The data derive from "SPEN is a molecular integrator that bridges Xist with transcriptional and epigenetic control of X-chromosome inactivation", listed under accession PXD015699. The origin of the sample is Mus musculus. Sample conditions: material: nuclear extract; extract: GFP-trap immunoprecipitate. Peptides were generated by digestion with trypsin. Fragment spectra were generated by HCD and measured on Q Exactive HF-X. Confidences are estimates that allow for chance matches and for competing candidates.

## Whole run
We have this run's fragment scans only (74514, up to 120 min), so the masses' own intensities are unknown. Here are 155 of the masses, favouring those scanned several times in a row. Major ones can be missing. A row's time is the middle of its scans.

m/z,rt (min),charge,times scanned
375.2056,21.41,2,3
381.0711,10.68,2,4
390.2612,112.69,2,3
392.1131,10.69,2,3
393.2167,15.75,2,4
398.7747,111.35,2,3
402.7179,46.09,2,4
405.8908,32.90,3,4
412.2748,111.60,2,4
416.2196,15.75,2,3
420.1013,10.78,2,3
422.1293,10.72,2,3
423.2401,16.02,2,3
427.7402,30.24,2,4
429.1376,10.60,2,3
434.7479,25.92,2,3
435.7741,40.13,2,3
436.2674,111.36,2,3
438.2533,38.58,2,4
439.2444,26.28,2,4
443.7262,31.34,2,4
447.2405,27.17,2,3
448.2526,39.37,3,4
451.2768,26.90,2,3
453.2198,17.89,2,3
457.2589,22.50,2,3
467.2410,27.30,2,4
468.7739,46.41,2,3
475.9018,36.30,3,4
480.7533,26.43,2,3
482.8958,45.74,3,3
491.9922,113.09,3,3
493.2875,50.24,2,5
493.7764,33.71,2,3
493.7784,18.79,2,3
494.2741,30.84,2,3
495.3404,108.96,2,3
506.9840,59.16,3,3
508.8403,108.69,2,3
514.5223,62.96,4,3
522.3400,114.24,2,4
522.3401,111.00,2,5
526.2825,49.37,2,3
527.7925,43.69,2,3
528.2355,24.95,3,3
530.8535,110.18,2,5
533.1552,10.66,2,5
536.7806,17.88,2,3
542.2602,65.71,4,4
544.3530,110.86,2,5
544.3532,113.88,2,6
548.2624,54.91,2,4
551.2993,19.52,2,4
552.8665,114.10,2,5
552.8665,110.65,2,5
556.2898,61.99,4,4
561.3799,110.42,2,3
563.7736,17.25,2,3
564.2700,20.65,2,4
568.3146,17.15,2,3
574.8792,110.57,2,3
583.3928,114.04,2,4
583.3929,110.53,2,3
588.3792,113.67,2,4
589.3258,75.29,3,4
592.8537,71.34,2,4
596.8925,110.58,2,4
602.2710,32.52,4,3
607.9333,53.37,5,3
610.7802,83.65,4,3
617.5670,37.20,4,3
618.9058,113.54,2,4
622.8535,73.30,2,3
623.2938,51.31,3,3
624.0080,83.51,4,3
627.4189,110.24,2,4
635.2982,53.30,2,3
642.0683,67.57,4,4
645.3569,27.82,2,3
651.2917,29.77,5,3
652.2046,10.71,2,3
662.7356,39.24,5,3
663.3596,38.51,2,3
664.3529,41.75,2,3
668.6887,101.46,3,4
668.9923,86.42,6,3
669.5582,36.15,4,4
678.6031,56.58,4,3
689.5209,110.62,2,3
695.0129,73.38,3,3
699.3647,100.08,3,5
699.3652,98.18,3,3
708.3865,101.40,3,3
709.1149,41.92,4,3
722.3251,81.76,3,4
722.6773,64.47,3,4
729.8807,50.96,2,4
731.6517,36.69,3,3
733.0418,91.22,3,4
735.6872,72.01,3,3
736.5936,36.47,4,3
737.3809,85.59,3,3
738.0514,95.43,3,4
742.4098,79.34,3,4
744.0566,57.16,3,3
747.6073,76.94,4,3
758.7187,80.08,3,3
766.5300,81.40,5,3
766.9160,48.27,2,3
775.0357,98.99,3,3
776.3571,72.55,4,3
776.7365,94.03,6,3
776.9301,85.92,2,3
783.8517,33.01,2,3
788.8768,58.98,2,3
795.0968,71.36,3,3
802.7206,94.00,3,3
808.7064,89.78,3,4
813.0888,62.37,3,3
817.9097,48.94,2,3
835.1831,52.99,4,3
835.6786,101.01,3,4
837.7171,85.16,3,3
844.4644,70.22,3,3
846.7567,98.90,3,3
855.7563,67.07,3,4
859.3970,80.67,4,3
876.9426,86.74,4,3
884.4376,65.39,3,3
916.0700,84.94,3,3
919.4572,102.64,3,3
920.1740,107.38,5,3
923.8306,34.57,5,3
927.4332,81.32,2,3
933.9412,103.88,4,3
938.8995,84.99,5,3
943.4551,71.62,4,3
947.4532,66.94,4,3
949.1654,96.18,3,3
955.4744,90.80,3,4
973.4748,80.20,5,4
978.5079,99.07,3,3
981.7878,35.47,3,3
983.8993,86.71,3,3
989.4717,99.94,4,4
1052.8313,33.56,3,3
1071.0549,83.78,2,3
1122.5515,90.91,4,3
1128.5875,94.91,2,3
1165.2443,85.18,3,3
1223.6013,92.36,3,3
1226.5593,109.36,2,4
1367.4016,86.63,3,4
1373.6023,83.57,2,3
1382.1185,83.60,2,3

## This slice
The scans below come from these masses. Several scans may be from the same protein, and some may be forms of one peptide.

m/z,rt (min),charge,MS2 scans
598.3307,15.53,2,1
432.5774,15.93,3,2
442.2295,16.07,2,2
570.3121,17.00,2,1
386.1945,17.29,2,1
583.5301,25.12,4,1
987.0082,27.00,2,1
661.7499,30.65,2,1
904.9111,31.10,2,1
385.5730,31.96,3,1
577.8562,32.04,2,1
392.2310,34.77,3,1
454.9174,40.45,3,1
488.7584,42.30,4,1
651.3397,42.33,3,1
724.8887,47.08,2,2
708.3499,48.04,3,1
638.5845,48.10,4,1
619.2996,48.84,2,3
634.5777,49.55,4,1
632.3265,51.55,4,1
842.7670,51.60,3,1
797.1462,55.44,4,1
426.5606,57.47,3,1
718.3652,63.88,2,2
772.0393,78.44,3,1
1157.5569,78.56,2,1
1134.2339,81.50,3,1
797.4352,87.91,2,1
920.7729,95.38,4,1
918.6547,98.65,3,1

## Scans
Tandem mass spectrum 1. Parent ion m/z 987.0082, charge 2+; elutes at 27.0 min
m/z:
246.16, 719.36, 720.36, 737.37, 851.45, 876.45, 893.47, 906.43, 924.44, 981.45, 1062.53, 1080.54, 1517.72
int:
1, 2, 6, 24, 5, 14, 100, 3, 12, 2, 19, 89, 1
Peptide: unknown

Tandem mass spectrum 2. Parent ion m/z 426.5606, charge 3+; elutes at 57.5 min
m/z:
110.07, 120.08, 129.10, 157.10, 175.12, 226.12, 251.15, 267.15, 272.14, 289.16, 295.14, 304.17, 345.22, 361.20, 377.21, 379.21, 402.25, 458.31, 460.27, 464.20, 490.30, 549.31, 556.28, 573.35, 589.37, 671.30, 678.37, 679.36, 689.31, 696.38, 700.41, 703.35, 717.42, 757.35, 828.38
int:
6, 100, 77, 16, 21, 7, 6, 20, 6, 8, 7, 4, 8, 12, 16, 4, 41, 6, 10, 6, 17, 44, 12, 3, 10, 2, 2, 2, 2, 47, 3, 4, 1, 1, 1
Peptide: QMFGPQVLTTR (99%)
Protein: G protein pathway suppressor 2 (Gps2, Q921N8)
Ion assignments: [(120.08, "Imm-F"), (175.12, "y1"), (490.30, "y4"), (377.21, "y3"), (589.37, "y5"), (464.20, "b4"), (689.31, "b6"), (671.30, "b6-H2O"), (717.42, "y6")]
Another precursor seems to contribute: GVFFLNR, 2+, precursor 426.74. Ions: b2 157.10, y2 289.16, b3 304.17, y3 402.25, y4 549.31, y5 696.38

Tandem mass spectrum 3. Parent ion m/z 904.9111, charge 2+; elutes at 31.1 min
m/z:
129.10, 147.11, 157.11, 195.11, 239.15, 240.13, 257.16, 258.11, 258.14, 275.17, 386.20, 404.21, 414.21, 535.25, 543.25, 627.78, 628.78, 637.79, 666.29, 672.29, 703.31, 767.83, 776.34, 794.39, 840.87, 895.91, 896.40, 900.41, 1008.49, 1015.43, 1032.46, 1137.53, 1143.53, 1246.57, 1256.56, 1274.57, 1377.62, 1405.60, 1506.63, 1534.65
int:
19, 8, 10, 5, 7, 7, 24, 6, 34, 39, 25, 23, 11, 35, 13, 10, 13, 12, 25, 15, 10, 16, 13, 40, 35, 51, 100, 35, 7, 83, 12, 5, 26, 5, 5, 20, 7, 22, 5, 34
Peptide: RQEEEEVDKMMEQK (99%)
Protein: G protein pathway suppressor 2 (Gps2, Q921N8)
Ion assignments: [(896.40, "prec-NH3(2+)"), (1015.43, "b8"), (895.91, "prec-H2O(2+)"), (794.39, "y6"), (275.17, "y2"), (535.25, "y4"), (900.41, "b7"), (258.14, "y2-NH3"), (1534.65, "b12"), (1143.53, "b9"), (386.20, "y3-H2O"), (666.29, "y5"), (257.16, "y2-H2O"), (404.21, "y3"), (1405.60, "b11"), (1274.57, "b10"), (129.10, "y1-H2O"), (767.83, "b12(2+)"), (672.29, "b5"), (543.25, "b4"), (628.78, "b10-H2O(2+)"), (637.79, "b10(2+)"), (414.21, "b3"), (703.31, "b11(2+)"), (147.11, "y1"), (1377.62, "a11"), (1008.49, "y8"), (258.11, "internal QE"), (1256.56, "b10-H2O"), (1137.53, "y9"), (1246.57, "a10")]

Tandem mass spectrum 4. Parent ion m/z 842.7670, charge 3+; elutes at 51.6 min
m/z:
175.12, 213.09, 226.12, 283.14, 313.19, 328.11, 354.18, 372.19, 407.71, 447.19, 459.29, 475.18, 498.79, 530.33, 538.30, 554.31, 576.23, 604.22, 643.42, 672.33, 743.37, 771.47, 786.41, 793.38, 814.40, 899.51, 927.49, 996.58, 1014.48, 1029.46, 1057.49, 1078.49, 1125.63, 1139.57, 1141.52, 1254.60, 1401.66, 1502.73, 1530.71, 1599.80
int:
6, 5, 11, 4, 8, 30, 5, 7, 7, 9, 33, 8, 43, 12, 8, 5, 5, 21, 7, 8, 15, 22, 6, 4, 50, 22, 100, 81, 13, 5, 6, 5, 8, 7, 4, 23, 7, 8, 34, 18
Peptide: RVGETEAALPDDFEPQGALAPSKK (99%)
Protein: DNA-directed RNA polymerase I subunit RPA34 (Polr1g, Q76KJ5)
Ion assignments: [(927.49, "b9"), (996.58, "y10"), (814.40, "b8"), (498.79, "y10(2+)"), (1530.71, "b14"), (459.29, "y4"), (328.11, "internal PDD"), (1254.60, "b12"), (771.47, "y8"), (604.22, "internal PDDFE"), (1599.80, "y15"), (743.37, "b7"), (530.33, "y5"), (226.12, "internal PQ"), (672.33, "b6"), (475.18, "internal PDDF"), (1125.63, "y11"), (538.30, "internal PQGALA"), (313.19, "internal PSK"), (1139.57, "b11"), (407.71, "b8(2+)"), (643.42, "y6"), (1401.66, "b13"), (372.19, "b7(2+)"), (786.41, "a8"), (554.31, "y11-H2O(2+)"), (213.09, "internal PD"), (354.18, "internal PQGA"), (283.14, "internal PQG")]

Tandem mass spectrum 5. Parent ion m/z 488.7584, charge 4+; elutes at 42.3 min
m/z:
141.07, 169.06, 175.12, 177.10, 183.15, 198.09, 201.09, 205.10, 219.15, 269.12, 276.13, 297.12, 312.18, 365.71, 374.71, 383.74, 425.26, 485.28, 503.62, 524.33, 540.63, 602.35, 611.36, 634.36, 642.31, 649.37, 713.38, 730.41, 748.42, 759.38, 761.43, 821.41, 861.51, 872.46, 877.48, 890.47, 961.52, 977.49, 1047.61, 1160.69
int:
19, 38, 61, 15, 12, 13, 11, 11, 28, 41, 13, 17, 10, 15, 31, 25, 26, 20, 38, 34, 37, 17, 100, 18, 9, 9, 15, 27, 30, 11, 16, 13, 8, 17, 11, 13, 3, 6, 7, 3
Peptide: EGGAEGGPHLSVLHSVLHR (99%)
Protein: Integrator complex subunit 5 (Ints5, Q8CHT3)
Ion assignments: [(611.36, "y5"), (175.12, "y1"), (169.06, "b2-H2O"), (503.62, "y14(3+)"), (524.33, "y4"), (374.71, "y6(2+)"), (748.42, "y6"), (730.41, "y6-H2O"), (425.26, "y3"), (297.12, "b4-H2O"), (365.71, "y6-H2O(2+)"), (201.09, "internal AE"), (312.18, "y2"), (861.51, "y7"), (1047.61, "y9"), (1160.69, "y10")]

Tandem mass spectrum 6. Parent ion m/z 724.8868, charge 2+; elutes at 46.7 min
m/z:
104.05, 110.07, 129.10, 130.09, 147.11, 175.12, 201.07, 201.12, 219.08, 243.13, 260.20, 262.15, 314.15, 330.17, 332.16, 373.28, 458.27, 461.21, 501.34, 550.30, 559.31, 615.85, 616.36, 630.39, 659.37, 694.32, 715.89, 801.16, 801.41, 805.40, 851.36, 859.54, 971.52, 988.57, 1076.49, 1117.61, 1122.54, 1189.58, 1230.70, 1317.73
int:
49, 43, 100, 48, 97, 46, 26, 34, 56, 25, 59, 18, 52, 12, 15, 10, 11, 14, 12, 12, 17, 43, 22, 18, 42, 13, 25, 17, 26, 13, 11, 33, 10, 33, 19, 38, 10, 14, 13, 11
Peptide: MSLEETKEQILK (99%)
Protein: G protein pathway suppressor 2 (Gps2, Q921N8)
Ion assignments: [(129.10, "y1-H2O"), (147.11, "y1"), (260.20, "y2"), (219.08, "b2"), (314.15, "b3-H2O"), (104.05, "Imm-M"), (130.09, "y1-NH3"), (615.85, "y10(2+)"), (659.37, "y11(2+)"), (1117.61, "y9"), (201.12, "internal SL"), (988.57, "y8"), (201.07, "b2-H2O"), (243.13, "internal LE"), (715.89, "prec-H2O(2+)"), (1076.49, "b9"), (630.39, "y5"), (559.31, "y9(2+)"), (332.16, "b3"), (461.21, "b4"), (1189.58, "b10"), (1230.70, "y10"), (550.30, "y9-H2O(2+)"), (501.34, "y4"), (330.17, "internal SLE"), (1317.73, "y11"), (373.28, "y3")]

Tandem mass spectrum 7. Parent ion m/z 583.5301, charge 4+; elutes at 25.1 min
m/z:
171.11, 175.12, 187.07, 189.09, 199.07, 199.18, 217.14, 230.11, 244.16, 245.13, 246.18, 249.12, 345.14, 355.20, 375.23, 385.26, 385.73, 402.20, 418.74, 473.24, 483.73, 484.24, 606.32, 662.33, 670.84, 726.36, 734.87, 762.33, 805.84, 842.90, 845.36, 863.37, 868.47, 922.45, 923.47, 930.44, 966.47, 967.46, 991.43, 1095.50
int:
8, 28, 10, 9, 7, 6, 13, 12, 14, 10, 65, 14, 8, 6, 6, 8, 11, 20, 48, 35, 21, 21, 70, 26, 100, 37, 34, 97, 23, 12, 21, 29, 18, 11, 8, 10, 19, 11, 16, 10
Peptide: KGTDASSDTQEAVNRHGAMEVK (90%)
Protein: DNA-directed RNA polymerase I subunit RPA34 (Polr1g, Q76KJ5)
Ion assignments: [(670.84, "y12(2+)"), (762.33, "b8"), (606.32, "y11(2+)"), (246.18, "y2"), (726.36, "y13-NH3(2+)"), (473.24, "b5"), (734.87, "y13(2+)"), (863.37, "b9"), (662.33, "y12-NH3(2+)"), (845.36, "b9-H2O"), (402.20, "b4"), (991.43, "b10"), (230.11, "internal TQ"), (842.90, "y15(2+)"), (187.07, "internal DA"), (345.14, "internal DTQ"), (171.11, "internal AV"), (375.23, "y3")]

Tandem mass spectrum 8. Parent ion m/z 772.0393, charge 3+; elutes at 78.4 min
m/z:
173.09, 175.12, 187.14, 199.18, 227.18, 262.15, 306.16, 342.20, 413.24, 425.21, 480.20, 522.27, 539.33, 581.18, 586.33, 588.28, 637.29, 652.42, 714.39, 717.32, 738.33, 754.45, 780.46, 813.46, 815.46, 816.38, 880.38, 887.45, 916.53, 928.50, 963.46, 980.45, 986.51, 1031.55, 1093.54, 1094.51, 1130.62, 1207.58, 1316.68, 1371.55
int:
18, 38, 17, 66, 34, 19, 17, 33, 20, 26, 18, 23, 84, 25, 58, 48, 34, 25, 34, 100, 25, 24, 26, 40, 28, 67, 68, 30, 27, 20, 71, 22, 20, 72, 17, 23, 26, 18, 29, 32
Peptide: IISQMNQIYETINEDGNGFK (90%)
Protein: Shugoshin 2A (Sgo2a, Q7TSY8)
Ion assignments: [(880.38, "y8"), (199.18, "a2"), (227.18, "b2"), (637.29, "y6"), (1094.51, "y10"), (522.27, "y5"), (928.50, "b8")]

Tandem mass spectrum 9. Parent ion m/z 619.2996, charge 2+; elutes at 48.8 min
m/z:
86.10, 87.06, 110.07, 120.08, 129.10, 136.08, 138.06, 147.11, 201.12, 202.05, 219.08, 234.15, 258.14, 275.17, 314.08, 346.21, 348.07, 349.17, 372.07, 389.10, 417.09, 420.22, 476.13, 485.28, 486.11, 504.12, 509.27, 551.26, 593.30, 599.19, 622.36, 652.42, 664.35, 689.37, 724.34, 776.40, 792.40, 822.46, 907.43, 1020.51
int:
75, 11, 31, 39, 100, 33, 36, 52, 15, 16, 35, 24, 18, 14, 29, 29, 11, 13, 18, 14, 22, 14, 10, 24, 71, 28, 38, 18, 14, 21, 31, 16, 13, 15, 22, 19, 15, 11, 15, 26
Peptide: ATNNLMMLDSK (99%)
Protein: Homeobox protein SIX4 (Six4, Q61321)
Ion assignments: [(129.10, "y1-H2O"), (86.10, "Imm-L/I"), (147.11, "y1"), (234.15, "y2"), (724.34, "y6"), (593.30, "y5"), (349.17, "y3"), (87.06, "Imm-N")]

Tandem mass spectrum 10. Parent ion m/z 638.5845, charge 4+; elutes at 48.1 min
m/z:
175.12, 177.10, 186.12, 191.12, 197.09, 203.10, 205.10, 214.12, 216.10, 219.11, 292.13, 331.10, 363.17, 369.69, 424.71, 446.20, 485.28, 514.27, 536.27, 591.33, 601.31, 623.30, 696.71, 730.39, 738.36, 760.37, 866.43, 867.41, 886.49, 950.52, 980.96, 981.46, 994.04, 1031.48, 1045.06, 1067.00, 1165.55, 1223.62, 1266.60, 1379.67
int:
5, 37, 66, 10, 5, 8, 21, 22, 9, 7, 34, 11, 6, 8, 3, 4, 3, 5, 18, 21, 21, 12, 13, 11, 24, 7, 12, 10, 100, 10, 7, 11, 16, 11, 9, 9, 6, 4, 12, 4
Peptide: SGFATTSQPGPR(me2)LPFIQHSQNPR (80%)
Protein: G protein pathway suppressor 2 (Gps2, Q921N8), if the peptide is right
Ion assignments: [(886.49, "y15(2+)"), (177.10, "internal GF-CO"), (292.13, "b3"), (738.36, "y6"), (205.10, "internal GF"), (601.31, "y5"), (591.33, "y15(3+)"), (994.04, "y17(2+)"), (696.71, "y18(3+)"), (866.43, "y7"), (730.39, "y19(3+)"), (1031.48, "b11"), (191.12, "internal FA-CO"), (950.52, "y16(2+)"), (216.10, "internal SQ"), (369.69, "y6(2+)"), (203.10, "internal TT"), (219.11, "internal FA"), (363.17, "b4"), (175.12, "y1"), (514.27, "y4"), (446.20, "b5-H2O"), (1223.62, "y10"), (424.71, "y7-H2O(2+)")]

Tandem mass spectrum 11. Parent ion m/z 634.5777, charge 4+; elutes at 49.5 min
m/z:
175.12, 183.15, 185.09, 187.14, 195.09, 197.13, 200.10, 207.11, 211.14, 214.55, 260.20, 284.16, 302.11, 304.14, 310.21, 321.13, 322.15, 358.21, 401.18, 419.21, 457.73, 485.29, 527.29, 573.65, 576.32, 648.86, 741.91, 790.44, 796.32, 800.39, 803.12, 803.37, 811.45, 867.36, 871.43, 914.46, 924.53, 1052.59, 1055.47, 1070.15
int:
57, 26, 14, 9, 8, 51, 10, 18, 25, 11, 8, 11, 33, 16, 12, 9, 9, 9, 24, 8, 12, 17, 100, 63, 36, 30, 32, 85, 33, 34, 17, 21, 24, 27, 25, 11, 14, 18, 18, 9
Peptide: VSREEGAAAAGAADQVQLHSELLGR (90%)
Protein: Homeobox protein SIX4 (Six4, Q61321)
Ion assignments: [(175.12, "y1"), (576.32, "y10(2+)"), (800.39, "b8"), (871.43, "b9"), (811.45, "y7"), (1052.59, "y9"), (924.53, "y8"), (200.10, "internal GAA")]

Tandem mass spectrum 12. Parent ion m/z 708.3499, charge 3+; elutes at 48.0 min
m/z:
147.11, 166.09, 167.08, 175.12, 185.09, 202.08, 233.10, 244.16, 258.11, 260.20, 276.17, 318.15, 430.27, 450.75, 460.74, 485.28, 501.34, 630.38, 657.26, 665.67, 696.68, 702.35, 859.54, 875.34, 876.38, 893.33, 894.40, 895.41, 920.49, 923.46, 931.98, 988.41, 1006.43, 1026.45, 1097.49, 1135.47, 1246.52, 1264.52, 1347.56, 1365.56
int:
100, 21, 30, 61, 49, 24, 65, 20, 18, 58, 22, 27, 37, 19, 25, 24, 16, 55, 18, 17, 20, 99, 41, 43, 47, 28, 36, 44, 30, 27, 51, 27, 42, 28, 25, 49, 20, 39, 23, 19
Against scan 6, the neutral mass is about 674.27 Da heavier. Recurring here: that scan's y1, y2, y4 and y5. Moved by the same mass: scan 6's b3 to 1006.43 (b8 here), b4 to 1135.47 (b9 here).
Peptide: EMEERMSLEETKEQILK (99%)
Protein: G protein pathway suppressor 2 (Gps2, Q921N8)
Ion assignments: [(147.11, "y1"), (702.35, "prec-H2O(3+)"), (233.10, "a2"), (260.20, "y2"), (630.38, "y5"), (931.98, "y15(2+)"), (1135.47, "b9"), (875.34, "b7-H2O"), (1006.43, "b8"), (1264.52, "b10"), (430.27, "y7(2+)"), (923.46, "y15-NH3(2+)"), (1347.56, "b11-H2O"), (1246.52, "b10-H2O"), (1365.56, "b11"), (657.26, "b5-H2O"), (258.11, "internal EQ"), (501.34, "y4")]

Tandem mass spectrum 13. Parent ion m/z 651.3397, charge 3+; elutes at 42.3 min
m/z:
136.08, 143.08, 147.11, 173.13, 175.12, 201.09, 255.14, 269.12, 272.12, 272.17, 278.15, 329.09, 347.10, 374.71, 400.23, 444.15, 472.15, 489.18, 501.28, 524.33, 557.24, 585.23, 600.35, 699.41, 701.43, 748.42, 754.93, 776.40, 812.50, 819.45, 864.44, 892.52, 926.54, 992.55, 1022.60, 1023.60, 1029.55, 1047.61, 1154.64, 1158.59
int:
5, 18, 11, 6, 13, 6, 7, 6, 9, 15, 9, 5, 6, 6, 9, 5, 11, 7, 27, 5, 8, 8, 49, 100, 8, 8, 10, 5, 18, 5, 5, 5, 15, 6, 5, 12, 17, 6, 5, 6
The same neutral mass as scan 5, in a different charge state and at about the same time. Shared peaks include that scan's y1, y4, y6, y6(2+) and y9.
Peptide: EGGAEGGPHLSVLHSVLHR (90%)
Protein: Integrator complex subunit 5 (Ints5, Q8CHT3)
Ion assignments: [(175.12, "y1"), (754.93, "y14(2+)"), (748.42, "y6"), (1047.61, "y9"), (374.71, "y6(2+)"), (819.45, "y15(2+)"), (524.33, "y4")]
Another precursor seems to contribute: AAECNIVVTQPR, 2+, precursor 650.84. Ions: b2 143.08, b3 272.12, y2 272.17, y3 400.23, b5 489.18, y4 501.28, y5 600.35, y6 699.41, y7 812.50, y8 926.54, y9 1029.55, y10 1158.59

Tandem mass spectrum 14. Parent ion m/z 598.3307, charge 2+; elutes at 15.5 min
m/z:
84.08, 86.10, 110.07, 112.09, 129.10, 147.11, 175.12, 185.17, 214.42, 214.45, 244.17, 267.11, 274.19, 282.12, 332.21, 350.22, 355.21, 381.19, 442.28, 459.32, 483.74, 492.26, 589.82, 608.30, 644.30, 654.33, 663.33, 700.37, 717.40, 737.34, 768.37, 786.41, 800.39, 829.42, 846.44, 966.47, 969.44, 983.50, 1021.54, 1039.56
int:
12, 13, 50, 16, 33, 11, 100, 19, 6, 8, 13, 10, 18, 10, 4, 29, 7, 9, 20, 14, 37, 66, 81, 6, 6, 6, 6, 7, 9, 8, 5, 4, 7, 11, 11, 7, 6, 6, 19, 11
Peptide: VLHEEEKRR (99%)
Protein: G protein pathway suppressor 2 (Gps2, Q921N8)
Ion assignments: [(175.12, "y1"), (589.82, "prec-NH3(2+)"), (492.26, "y7(2+)"), (110.07, "Imm-H"), (483.74, "y7-NH3(2+)"), (350.22, "b3"), (185.17, "a2"), (1021.54, "b8"), (112.09, "Imm-R-NH3"), (459.32, "y3"), (86.10, "Imm-L/I"), (84.08, "Imm-K-NH3"), (829.42, "y6-NH3"), (846.44, "y6"), (267.11, "internal HE"), (717.40, "y5"), (737.34, "b6"), (700.37, "y5-NH3"), (966.47, "y7-NH3"), (983.50, "y7"), (608.30, "b5"), (332.21, "b3-H2O")]

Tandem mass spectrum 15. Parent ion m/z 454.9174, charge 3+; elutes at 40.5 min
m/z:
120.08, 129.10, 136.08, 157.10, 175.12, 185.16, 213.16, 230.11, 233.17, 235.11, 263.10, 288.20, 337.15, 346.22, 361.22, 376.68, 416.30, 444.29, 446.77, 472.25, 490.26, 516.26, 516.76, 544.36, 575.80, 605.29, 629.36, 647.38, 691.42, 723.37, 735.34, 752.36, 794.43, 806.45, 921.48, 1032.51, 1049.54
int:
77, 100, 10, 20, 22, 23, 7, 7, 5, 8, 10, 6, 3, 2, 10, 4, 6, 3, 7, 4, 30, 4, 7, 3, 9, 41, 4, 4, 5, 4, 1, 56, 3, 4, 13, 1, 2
Peptide: VLTQDDFQKIR (99%)
Protein: Protein SDA1 homolog (Sdad1, Q80UZ2)
Ion assignments: [(120.08, "Imm-F"), (185.16, "a2"), (175.12, "y1"), (921.48, "y7"), (575.80, "y9(2+)"), (516.76, "y8-NH3(2+)"), (213.16, "b2"), (288.20, "y2"), (416.30, "y3"), (691.42, "y5"), (806.45, "y6"), (516.26, "y8-H2O(2+)"), (544.36, "y4"), (346.22, "y5(2+)"), (1049.54, "y8"), (1032.51, "y8-NH3")]
Another precursor seems to contribute: GVFDESVR, 2+, precursor 454.73. Ions: b2 157.10, y3 361.22, y4 490.26, y5 605.29, y6 752.36

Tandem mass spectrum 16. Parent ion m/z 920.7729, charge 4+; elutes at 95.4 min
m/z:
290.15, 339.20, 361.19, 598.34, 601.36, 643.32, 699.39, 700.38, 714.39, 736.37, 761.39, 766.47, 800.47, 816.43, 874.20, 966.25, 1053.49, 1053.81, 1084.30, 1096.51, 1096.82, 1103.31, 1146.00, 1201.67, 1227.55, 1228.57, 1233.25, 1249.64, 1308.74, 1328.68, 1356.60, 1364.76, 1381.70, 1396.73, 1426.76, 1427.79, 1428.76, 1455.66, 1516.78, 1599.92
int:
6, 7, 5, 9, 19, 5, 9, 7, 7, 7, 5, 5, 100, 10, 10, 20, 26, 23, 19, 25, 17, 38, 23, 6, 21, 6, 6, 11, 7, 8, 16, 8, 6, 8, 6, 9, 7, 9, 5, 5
Peptide: IMEGPQEYLLSRVPLQLIPTSLPPQIPAGLRPR (60%)
Protein: DNA-directed RNA polymerase I subunit RPA34 (Polr1g, Q76KJ5), if the peptide is right
Ion assignments: [(800.47, "y15(2+)"), (1146.00, "y31(3+)"), (601.36, "y11(2+)"), (339.20, "internal PLQ"), (1516.78, "b13"), (1599.92, "y15"), (766.47, "y7")]

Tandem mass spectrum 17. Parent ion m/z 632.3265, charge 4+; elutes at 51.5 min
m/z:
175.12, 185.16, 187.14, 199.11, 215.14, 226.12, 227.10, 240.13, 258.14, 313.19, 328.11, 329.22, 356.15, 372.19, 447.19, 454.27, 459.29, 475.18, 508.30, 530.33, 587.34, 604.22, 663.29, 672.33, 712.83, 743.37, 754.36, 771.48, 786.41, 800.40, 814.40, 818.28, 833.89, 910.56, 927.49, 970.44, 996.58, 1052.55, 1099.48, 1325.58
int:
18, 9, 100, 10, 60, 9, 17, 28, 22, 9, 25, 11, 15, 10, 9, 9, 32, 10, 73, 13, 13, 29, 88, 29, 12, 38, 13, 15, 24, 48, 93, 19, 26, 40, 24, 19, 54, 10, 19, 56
The same neutral mass as scan 4, at another charge and at about the same time. Shared peaks include that scan's b7, b7(2+), b8, b9, y4, y5, y8 and y10.
Peptide: RVGETEAALPDDFEPQGALAPSKK (90%)
Protein: DNA-directed RNA polymerase I subunit RPA34 (Polr1g, Q76KJ5)
Ion assignments: [(814.40, "b8"), (996.58, "y10"), (800.40, "y15(2+)"), (743.37, "b7"), (459.29, "y4"), (672.33, "b6"), (604.22, "internal PDDFE"), (328.11, "internal PDD"), (786.41, "a8"), (927.49, "b9"), (771.48, "y8"), (530.33, "y5"), (475.18, "internal PDDF"), (372.19, "b7(2+)"), (313.19, "internal PSK")]
Another precursor seems to contribute: TLVSAVPEESEMDPHVR, 3+, precursor 632.64. Ions: y1 175.12, b2 215.14, y4 508.30, y6 754.36, y8 970.44, y9 1099.48, y11 1325.58

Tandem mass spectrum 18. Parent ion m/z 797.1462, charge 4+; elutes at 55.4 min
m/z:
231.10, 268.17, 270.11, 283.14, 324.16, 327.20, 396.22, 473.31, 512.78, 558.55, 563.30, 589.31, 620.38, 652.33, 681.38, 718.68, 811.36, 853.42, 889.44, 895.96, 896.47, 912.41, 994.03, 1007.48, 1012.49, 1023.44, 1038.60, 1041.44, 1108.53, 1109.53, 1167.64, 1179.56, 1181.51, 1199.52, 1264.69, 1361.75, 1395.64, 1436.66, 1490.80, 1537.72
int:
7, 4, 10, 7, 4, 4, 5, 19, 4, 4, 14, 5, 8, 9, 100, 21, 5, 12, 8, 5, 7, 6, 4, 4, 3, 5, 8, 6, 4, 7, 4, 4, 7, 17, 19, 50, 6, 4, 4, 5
Peptide: GTETSQVEHTEPVAQTEPPEGTFLFPTKK (90%)
Protein: DNA-directed RNA polymerase I subunit RPA34 (Polr1g, Q76KJ5)
Ion assignments: [(681.38, "y12(2+)"), (1361.75, "y12"), (1264.69, "y11"), (473.31, "y4"), (1199.52, "b11"), (270.11, "b3-H2O"), (620.38, "y5"), (1038.60, "y9"), (231.10, "internal TE"), (1181.51, "b11-H2O"), (896.47, "y16(2+) iso1"), (1395.64, "b13"), (895.96, "y16(2+)"), (396.22, "internal PVAQ"), (327.20, "internal PTK"), (994.03, "y18(2+)"), (1167.64, "y10"), (324.16, "internal EPP"), (268.17, "internal PVA")]

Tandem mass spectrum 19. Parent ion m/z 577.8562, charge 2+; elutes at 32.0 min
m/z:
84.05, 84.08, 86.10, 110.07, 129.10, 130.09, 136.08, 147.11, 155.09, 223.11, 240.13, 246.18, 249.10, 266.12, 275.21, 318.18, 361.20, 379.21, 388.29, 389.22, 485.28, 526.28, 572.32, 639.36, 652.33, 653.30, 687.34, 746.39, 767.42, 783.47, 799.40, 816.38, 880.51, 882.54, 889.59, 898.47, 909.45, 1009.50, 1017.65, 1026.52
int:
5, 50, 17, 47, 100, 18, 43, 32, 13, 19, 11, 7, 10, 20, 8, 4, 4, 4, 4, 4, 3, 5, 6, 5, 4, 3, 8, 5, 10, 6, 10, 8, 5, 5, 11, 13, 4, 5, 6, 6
Peptide: HQLFLQLKK (99%)
Protein: G protein pathway suppressor 2 (Gps2, Q921N8)
Ion assignments: [(129.10, "y1-H2O"), (84.08, "Imm-K-NH3"), (110.07, "Imm-H"), (147.11, "y1"), (266.12, "b2"), (130.09, "y1-NH3"), (86.10, "Imm-L/I"), (889.59, "y7"), (767.42, "b6"), (249.10, "b2-NH3"), (275.21, "y2"), (1017.65, "y8"), (639.36, "b5"), (84.05, "Imm-Q-NH3"), (526.28, "b4"), (880.51, "b7"), (379.21, "b3"), (388.29, "y3"), (361.20, "b3-H2O"), (389.22, "internal QLF")]
Another precursor seems to contribute: KQVFDQYVK, 2+, precursor 577.81. Ions: y2 246.18, y5 652.33, b6 746.39, y6 799.40, y7 898.47, b7 909.45, y8 1026.52

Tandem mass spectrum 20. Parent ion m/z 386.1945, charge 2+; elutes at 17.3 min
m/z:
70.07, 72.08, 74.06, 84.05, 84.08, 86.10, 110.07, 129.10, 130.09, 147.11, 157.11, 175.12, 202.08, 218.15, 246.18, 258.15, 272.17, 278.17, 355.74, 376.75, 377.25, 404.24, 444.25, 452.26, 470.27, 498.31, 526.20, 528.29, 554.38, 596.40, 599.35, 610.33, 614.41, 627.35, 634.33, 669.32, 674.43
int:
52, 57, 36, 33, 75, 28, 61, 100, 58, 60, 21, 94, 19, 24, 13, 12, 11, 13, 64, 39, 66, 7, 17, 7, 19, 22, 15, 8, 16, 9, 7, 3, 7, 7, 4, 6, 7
Peptide: HGAMEVK (90%)
Protein: DNA-directed RNA polymerase I subunit RPA34 (Polr1g, Q76KJ5)
Ion assignments: [(129.10, "y1-H2O"), (84.08, "Imm-K-NH3"), (110.07, "Imm-H"), (147.11, "y1"), (130.09, "y1-NH3"), (72.08, "Imm-V"), (84.05, "Imm-E-H2O"), (526.20, "b5"), (246.18, "y2"), (634.33, "y6")]

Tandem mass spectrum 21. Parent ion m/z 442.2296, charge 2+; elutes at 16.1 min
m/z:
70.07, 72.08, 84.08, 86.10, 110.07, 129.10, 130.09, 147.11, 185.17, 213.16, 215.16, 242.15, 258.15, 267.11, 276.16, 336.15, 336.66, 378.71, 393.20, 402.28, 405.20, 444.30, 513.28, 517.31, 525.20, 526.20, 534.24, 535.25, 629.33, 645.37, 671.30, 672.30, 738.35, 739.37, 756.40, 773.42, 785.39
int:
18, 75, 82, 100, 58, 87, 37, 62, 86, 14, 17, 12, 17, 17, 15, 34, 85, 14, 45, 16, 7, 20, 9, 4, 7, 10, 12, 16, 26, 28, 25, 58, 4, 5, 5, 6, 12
Relative to scan 14, the neutral mass is about 312.20 Da lighter. Shifted by that mass, divided by the ion's charge: that scan's y3 to 147.11 (y1 here), y5 to 405.20 (y3 here), y6 to 534.24 (y4 here), y7 to 671.30 (y5 here), y7(2+) to 336.15 (y5(2+) here).
Peptide: VLHEEEK (99%)
Protein: G protein pathway suppressor 2 (Gps2, Q921N8)
Ion assignments: [(86.10, "Imm-L/I"), (129.10, "y1-H2O"), (185.17, "a2"), (84.08, "Imm-K-NH3"), (72.08, "Imm-V"), (147.11, "y1"), (110.07, "Imm-H"), (130.09, "y1-NH3"), (336.15, "y5(2+)"), (671.30, "y5"), (258.15, "y2-H2O"), (267.11, "internal HE"), (276.16, "y2"), (213.16, "b2"), (534.24, "y4"), (405.20, "y3"), (525.20, "internal HEEE")]

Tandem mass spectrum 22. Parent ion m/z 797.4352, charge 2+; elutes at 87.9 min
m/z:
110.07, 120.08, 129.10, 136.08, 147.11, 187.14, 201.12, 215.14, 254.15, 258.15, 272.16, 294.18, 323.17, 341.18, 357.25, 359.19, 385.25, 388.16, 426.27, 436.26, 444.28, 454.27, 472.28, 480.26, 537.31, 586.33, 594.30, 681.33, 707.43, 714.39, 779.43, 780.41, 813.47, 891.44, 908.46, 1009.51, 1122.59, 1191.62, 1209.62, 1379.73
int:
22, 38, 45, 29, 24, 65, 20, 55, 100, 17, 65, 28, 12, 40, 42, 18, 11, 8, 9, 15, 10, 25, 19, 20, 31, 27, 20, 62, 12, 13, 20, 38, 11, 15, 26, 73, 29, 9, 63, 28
Peptide: ITGLSLTQVSNWFK (98%)
Protein: Homeobox protein SIX4 (Six4, Q61321) (or a close relative)
Ion assignments: [(254.15, "b3-H2O"), (1009.51, "y8"), (187.14, "a2"), (272.16, "b3"), (1209.62, "y10"), (681.33, "y5"), (215.14, "b2"), (129.10, "y1-H2O"), (357.25, "a4"), (780.41, "y6"), (120.08, "Imm-F"), (1122.59, "y9"), (1379.73, "y12"), (294.18, "y2"), (908.46, "y7"), (454.27, "b5-H2O"), (147.11, "y1"), (480.26, "y3"), (201.12, "internal LS"), (594.30, "y4"), (472.28, "b5"), (359.19, "internal TGLS"), (258.15, "internal GLS"), (891.44, "y7-NH3"), (385.25, "b4"), (444.28, "a5"), (1191.62, "y10-H2O"), (388.16, "internal SNW")]

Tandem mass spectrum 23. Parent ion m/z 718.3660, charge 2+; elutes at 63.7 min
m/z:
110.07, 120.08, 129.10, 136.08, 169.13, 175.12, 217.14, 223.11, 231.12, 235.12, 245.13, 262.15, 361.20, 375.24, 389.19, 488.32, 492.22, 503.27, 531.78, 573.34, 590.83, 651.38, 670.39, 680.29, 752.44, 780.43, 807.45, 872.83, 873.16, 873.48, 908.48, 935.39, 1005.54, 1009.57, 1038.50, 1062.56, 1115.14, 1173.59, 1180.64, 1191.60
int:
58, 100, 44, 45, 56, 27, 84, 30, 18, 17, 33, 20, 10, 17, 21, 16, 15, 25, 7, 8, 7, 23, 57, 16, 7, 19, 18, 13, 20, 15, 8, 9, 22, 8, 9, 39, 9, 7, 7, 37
Peptide: IMEGPQEYLLSR (99%)
Protein: DNA-directed RNA polymerase I subunit RPA34 (Polr1g, Q76KJ5)
Ion assignments: [(217.14, "a2"), (136.08, "Imm-Y"), (1062.56, "y9"), (1191.60, "y10"), (245.13, "b2"), (175.12, "y1"), (503.27, "y8(2+)"), (651.38, "y5"), (1005.54, "y8"), (262.15, "y2"), (780.43, "y6"), (375.24, "y3"), (488.32, "y4"), (908.48, "y7"), (1173.59, "y10-H2O"), (531.78, "y9(2+)")]

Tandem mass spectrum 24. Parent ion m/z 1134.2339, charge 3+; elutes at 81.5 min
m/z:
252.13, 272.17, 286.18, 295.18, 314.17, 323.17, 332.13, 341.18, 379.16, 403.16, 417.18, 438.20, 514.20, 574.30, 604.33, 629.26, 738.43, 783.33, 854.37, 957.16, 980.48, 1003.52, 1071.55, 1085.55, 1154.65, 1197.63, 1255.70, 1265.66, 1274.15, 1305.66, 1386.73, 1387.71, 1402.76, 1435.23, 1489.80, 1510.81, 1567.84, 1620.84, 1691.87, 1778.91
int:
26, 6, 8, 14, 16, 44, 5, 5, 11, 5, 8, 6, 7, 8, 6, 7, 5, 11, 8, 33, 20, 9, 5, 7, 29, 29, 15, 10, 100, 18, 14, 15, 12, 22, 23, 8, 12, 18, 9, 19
Peptide: (ac)-SALCDPPGAPGPPGPAPATHGPAPLSAQELSQEIK (90%)
Protein: Integrator complex subunit 5 (Ints5, Q8CHT3)
Ion assignments: [(1274.15, "y26(2+)"), (323.17, "internal PPGA"), (252.13, "internal PPG"), (1435.23, "y30(2+)"), (314.17, "b3"), (1386.73, "y29(2+)"), (1567.84, "y15"), (783.33, "b8"), (1265.66, "y26-NH3(2+)"), (417.18, "b4"), (1510.81, "y14"), (286.18, "a3"), (854.37, "b9"), (514.20, "b5-H2O"), (629.26, "b6"), (604.33, "y5"), (1071.55, "y21(2+)"), (403.16, "internal ALCD"), (332.13, "internal LCD"), (341.18, "internal APAT")]

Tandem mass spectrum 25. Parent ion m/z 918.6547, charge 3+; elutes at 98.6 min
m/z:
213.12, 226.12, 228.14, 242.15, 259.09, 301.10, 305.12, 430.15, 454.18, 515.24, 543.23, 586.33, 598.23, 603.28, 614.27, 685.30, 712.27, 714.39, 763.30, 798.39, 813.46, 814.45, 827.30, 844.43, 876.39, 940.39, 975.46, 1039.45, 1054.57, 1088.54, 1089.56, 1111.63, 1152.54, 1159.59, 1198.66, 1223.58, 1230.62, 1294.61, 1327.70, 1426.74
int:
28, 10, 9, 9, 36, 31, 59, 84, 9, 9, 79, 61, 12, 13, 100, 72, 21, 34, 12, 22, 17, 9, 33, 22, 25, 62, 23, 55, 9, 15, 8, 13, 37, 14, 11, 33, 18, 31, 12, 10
Peptide: unknown

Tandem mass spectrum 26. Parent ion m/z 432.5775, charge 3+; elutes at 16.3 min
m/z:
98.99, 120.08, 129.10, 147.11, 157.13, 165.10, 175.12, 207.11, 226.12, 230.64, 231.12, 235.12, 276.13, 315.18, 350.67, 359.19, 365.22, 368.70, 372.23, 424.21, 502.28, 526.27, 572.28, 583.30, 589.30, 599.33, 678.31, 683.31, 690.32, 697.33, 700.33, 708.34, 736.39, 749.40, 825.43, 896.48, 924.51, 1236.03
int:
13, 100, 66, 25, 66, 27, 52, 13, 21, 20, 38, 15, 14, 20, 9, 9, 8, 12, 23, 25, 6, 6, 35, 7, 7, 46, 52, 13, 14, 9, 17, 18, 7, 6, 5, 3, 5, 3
Peptide: RSAPGGGNKVPQK (90%)
Protein: Nucleophosmin (Npm1, Q61937)
Ion assignments: [(129.10, "y1-H2O"), (147.11, "y1"), (372.23, "y3"), (315.18, "b3"), (697.33, "b8"), (583.30, "b7"), (526.27, "b6"), (502.28, "b11-H2O(2+)"), (825.43, "b9"), (924.51, "b10")]

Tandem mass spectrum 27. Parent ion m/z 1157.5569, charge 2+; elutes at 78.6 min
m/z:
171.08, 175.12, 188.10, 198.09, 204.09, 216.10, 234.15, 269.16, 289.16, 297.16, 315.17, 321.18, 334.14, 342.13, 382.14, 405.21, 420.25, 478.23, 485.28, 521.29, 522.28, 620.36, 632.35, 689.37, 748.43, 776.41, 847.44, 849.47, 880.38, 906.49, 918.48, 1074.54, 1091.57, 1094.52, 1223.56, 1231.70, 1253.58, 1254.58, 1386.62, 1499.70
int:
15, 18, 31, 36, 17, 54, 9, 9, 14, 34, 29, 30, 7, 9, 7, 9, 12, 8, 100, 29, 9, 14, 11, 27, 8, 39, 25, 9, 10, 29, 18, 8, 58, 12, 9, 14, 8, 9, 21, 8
Peptide: IISQMNQIYETINEDGNGFK (90%)
Protein: Shugoshin 2A (Sgo2a, Q7TSY8)
Ion assignments: [(1091.57, "b9"), (1386.62, "y12"), (1094.52, "y10"), (880.38, "y8"), (1223.56, "y11"), (1499.70, "y13"), (1074.54, "b9-NH3")]

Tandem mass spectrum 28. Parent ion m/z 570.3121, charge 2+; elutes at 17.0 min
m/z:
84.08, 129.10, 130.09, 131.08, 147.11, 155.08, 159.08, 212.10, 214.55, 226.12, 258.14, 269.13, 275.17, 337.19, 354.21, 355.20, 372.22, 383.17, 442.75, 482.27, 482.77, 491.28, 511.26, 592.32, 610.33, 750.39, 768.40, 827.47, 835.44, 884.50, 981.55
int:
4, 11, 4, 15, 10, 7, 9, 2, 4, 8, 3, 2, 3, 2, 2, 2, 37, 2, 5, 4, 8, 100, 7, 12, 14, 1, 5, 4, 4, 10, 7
Relative to scan 26, the neutral mass is about 156.10 Da lighter. The peaks in common include that scan's y1 and y3. Moved by the same mass: that scan's b3 to 159.08 (b2 here), b10 to 768.40 (b9 here).
Peptide: SAPGGGNKVPQK (99%)
Protein: Nucleophosmin (Npm1, Q61937)
Ion assignments: [(491.28, "y10(2+)"), (372.22, "y3"), (131.08, "a2"), (129.10, "y1-H2O"), (147.11, "y1"), (884.50, "y9"), (159.08, "b2"), (226.12, "internal PQ"), (482.77, "y10-NH3(2+)"), (981.55, "y10"), (155.08, "internal PG"), (511.26, "internal PGGGNK"), (768.40, "b9"), (442.75, "y9(2+)"), (827.47, "y8"), (84.08, "Imm-K-NH3"), (130.09, "y1-NH3"), (275.17, "y2"), (258.14, "y2-NH3"), (269.13, "internal PGGG"), (212.10, "internal PGG"), (354.21, "y3-H2O"), (355.20, "y3-NH3"), (383.17, "internal PGGGN"), (750.39, "b9-H2O")]

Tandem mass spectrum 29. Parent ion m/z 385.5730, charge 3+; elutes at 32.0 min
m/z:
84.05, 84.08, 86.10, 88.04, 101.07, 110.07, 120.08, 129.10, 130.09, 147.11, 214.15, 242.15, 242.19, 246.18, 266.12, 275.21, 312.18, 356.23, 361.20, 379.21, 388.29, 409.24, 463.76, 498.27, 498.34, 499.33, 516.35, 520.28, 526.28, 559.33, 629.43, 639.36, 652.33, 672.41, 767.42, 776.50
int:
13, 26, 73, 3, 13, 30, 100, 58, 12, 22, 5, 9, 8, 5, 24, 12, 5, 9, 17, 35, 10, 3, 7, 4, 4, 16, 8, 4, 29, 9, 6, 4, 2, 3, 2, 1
Same neutral mass as scan 19, in a different charge state and at about the same time. The peaks in common include scan 19's b2, b3, b4, b5, b6, y1, y2 and y3.
Peptide: HQLFLQLKK (99%)
Protein: G protein pathway suppressor 2 (Gps2, Q921N8)
Ion assignments: [(120.08, "Imm-F"), (86.10, "Imm-L/I"), (129.10, "y1-H2O"), (379.21, "b3"), (110.07, "Imm-H"), (526.28, "b4"), (84.08, "Imm-K-NH3"), (266.12, "b2"), (147.11, "y1"), (361.20, "b3-H2O"), (499.33, "y4-NH3"), (101.07, "Imm-Q"), (84.05, "Imm-Q-NH3"), (130.09, "y1-NH3"), (275.21, "y2"), (388.29, "y3"), (242.15, "internal QL"), (516.35, "y4"), (242.19, "internal LK"), (629.43, "y5"), (214.15, "internal QL-CO"), (498.34, "y4-H2O"), (639.36, "b5"), (767.42, "b6"), (776.50, "y6")]

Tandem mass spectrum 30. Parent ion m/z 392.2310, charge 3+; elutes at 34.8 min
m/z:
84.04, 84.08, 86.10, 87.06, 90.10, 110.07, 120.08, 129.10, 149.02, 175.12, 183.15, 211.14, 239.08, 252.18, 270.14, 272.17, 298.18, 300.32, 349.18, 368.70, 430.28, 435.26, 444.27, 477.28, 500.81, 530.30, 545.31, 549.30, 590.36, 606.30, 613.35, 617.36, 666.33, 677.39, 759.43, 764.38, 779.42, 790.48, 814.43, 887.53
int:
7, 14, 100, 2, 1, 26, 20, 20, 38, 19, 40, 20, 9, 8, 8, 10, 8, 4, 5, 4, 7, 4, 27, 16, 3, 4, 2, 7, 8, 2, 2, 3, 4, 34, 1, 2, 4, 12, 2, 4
Peptide: SSLPLSISSRK (99%)
Protein: Shugoshin 2A (Sgo2a, Q7TSY8)
Ion assignments: [(86.10, "Imm-L/I"), (183.15, "internal LP-CO"), (677.39, "y6"), (444.27, "y8(2+)"), (211.14, "internal LP"), (129.10, "y1-H2O"), (477.28, "y4"), (84.08, "Imm-K-NH3"), (790.48, "y7"), (298.18, "internal SLP"), (270.14, "b3-H2O"), (590.36, "y5"), (887.53, "y8"), (435.26, "y8-H2O(2+)"), (500.81, "y9(2+)")]

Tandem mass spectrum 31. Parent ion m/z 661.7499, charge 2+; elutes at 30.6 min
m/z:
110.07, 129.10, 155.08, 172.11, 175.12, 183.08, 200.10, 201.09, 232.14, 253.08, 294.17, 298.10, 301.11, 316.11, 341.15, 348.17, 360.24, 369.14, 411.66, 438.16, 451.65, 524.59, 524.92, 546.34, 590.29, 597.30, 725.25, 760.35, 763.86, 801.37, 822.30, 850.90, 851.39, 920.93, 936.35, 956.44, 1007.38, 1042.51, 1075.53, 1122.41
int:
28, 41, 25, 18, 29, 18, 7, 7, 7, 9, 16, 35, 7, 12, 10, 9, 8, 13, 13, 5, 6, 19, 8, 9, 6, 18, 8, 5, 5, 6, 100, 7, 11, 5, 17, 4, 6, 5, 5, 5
Peptide: no peptide assigned

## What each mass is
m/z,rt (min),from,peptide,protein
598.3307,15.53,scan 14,VLHEEEKRR,Gps2
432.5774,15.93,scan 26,RSAPGGGNKVPQK,Npm1
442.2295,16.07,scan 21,VLHEEEK,Gps2
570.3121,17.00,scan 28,SAPGGGNKVPQK,Npm1
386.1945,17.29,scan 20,HGAMEVK,Polr1g
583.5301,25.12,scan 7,KGTDASSDTQEAVNRHGAMEVK,Polr1g
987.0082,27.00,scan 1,unlabelled,-
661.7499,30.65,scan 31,unlabelled,-
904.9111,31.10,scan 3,RQEEEEVDKMMEQK,Gps2
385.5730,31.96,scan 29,HQLFLQLKK,Gps2
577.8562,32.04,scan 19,HQLFLQLKK,Gps2
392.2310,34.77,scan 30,SSLPLSISSRK,Sgo2a
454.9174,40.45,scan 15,VLTQDDFQKIR,Sdad1
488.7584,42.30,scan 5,EGGAEGGPHLSVLHSVLHR,Ints5
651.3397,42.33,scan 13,EGGAEGGPHLSVLHSVLHR,Ints5
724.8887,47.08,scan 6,MSLEETKEQILK,Gps2
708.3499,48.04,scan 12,EMEERMSLEETKEQILK,Gps2
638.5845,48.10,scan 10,SGFATTSQPGPR(me2)LPFIQHSQNPR (uncertain),"Gps2, if the peptide is right"
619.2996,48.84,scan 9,ATNNLMMLDSK,Six4
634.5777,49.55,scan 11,VSREEGAAAAGAADQVQLHSELLGR,Six4
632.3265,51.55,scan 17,RVGETEAALPDDFEPQGALAPSKK,Polr1g
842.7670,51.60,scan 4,RVGETEAALPDDFEPQGALAPSKK,Polr1g
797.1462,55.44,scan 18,GTETSQVEHTEPVAQTEPPEGTFLFPTKK,Polr1g
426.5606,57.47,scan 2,QMFGPQVLTTR,Gps2
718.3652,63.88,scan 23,IMEGPQEYLLSR,Polr1g
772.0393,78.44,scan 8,IISQMNQIYETINEDGNGFK,Sgo2a
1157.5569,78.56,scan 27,IISQMNQIYETINEDGNGFK,Sgo2a
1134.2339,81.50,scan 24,(ac)-SALCDPPGAPGPPGPAPATHGPAPLSAQELSQEIK,Ints5
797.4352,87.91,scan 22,ITGLSLTQVSNWFK,Six4 (or a close relative)
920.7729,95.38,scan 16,IMEGPQEYLLSRVPLQLIPTSLPPQIPAGLRPR (uncertain),"Polr1g, if the peptide is right"
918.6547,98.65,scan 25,unlabelled,-

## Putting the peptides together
- Scans 2, 3, 6, 12, 14, 19, 21 and 29: 7 peptides of G protein pathway suppressor 2 (Gps2, Q921N8). These scans cover residues 30-43, 55-71, 84-101 and 152-162 of its 327 residues. Scan 10 may belong here too.
- Scans 4, 7, 17, 18, 20 and 23: 5 peptides of DNA-directed RNA polymerase I subunit RPA34 (Polr1g, Q76KJ5). These scans cover residues 117-128, 181-202, 251-279 and 369-392 of its 399 residues. Scan 16 may belong here too.
- Scans 5, 13 and 24: 2 peptides of Integrator complex subunit 5 (Ints5, Q8CHT3). These scans cover residues 2-36 and 975-993 of its 1018 residues.
- Scans 8, 27 and 30: 2 peptides of Shugoshin 2A (Sgo2a, Q7TSY8). These scans cover residues 827-846 and 1056-1066 of its 1164 residues.
- Scans 9, 11 and 22: 3 peptides of Homeobox protein SIX4 (Six4, Q61321). These scans cover residues 64-88, 252-265 and 727-737 of its 775 residues. 1 of the peptides could also come from a close relative.
- Scans 26 and 28: 2 peptides of Nucleophosmin (Npm1, Q61937). These scans cover residues 142-154 of its 292 residues.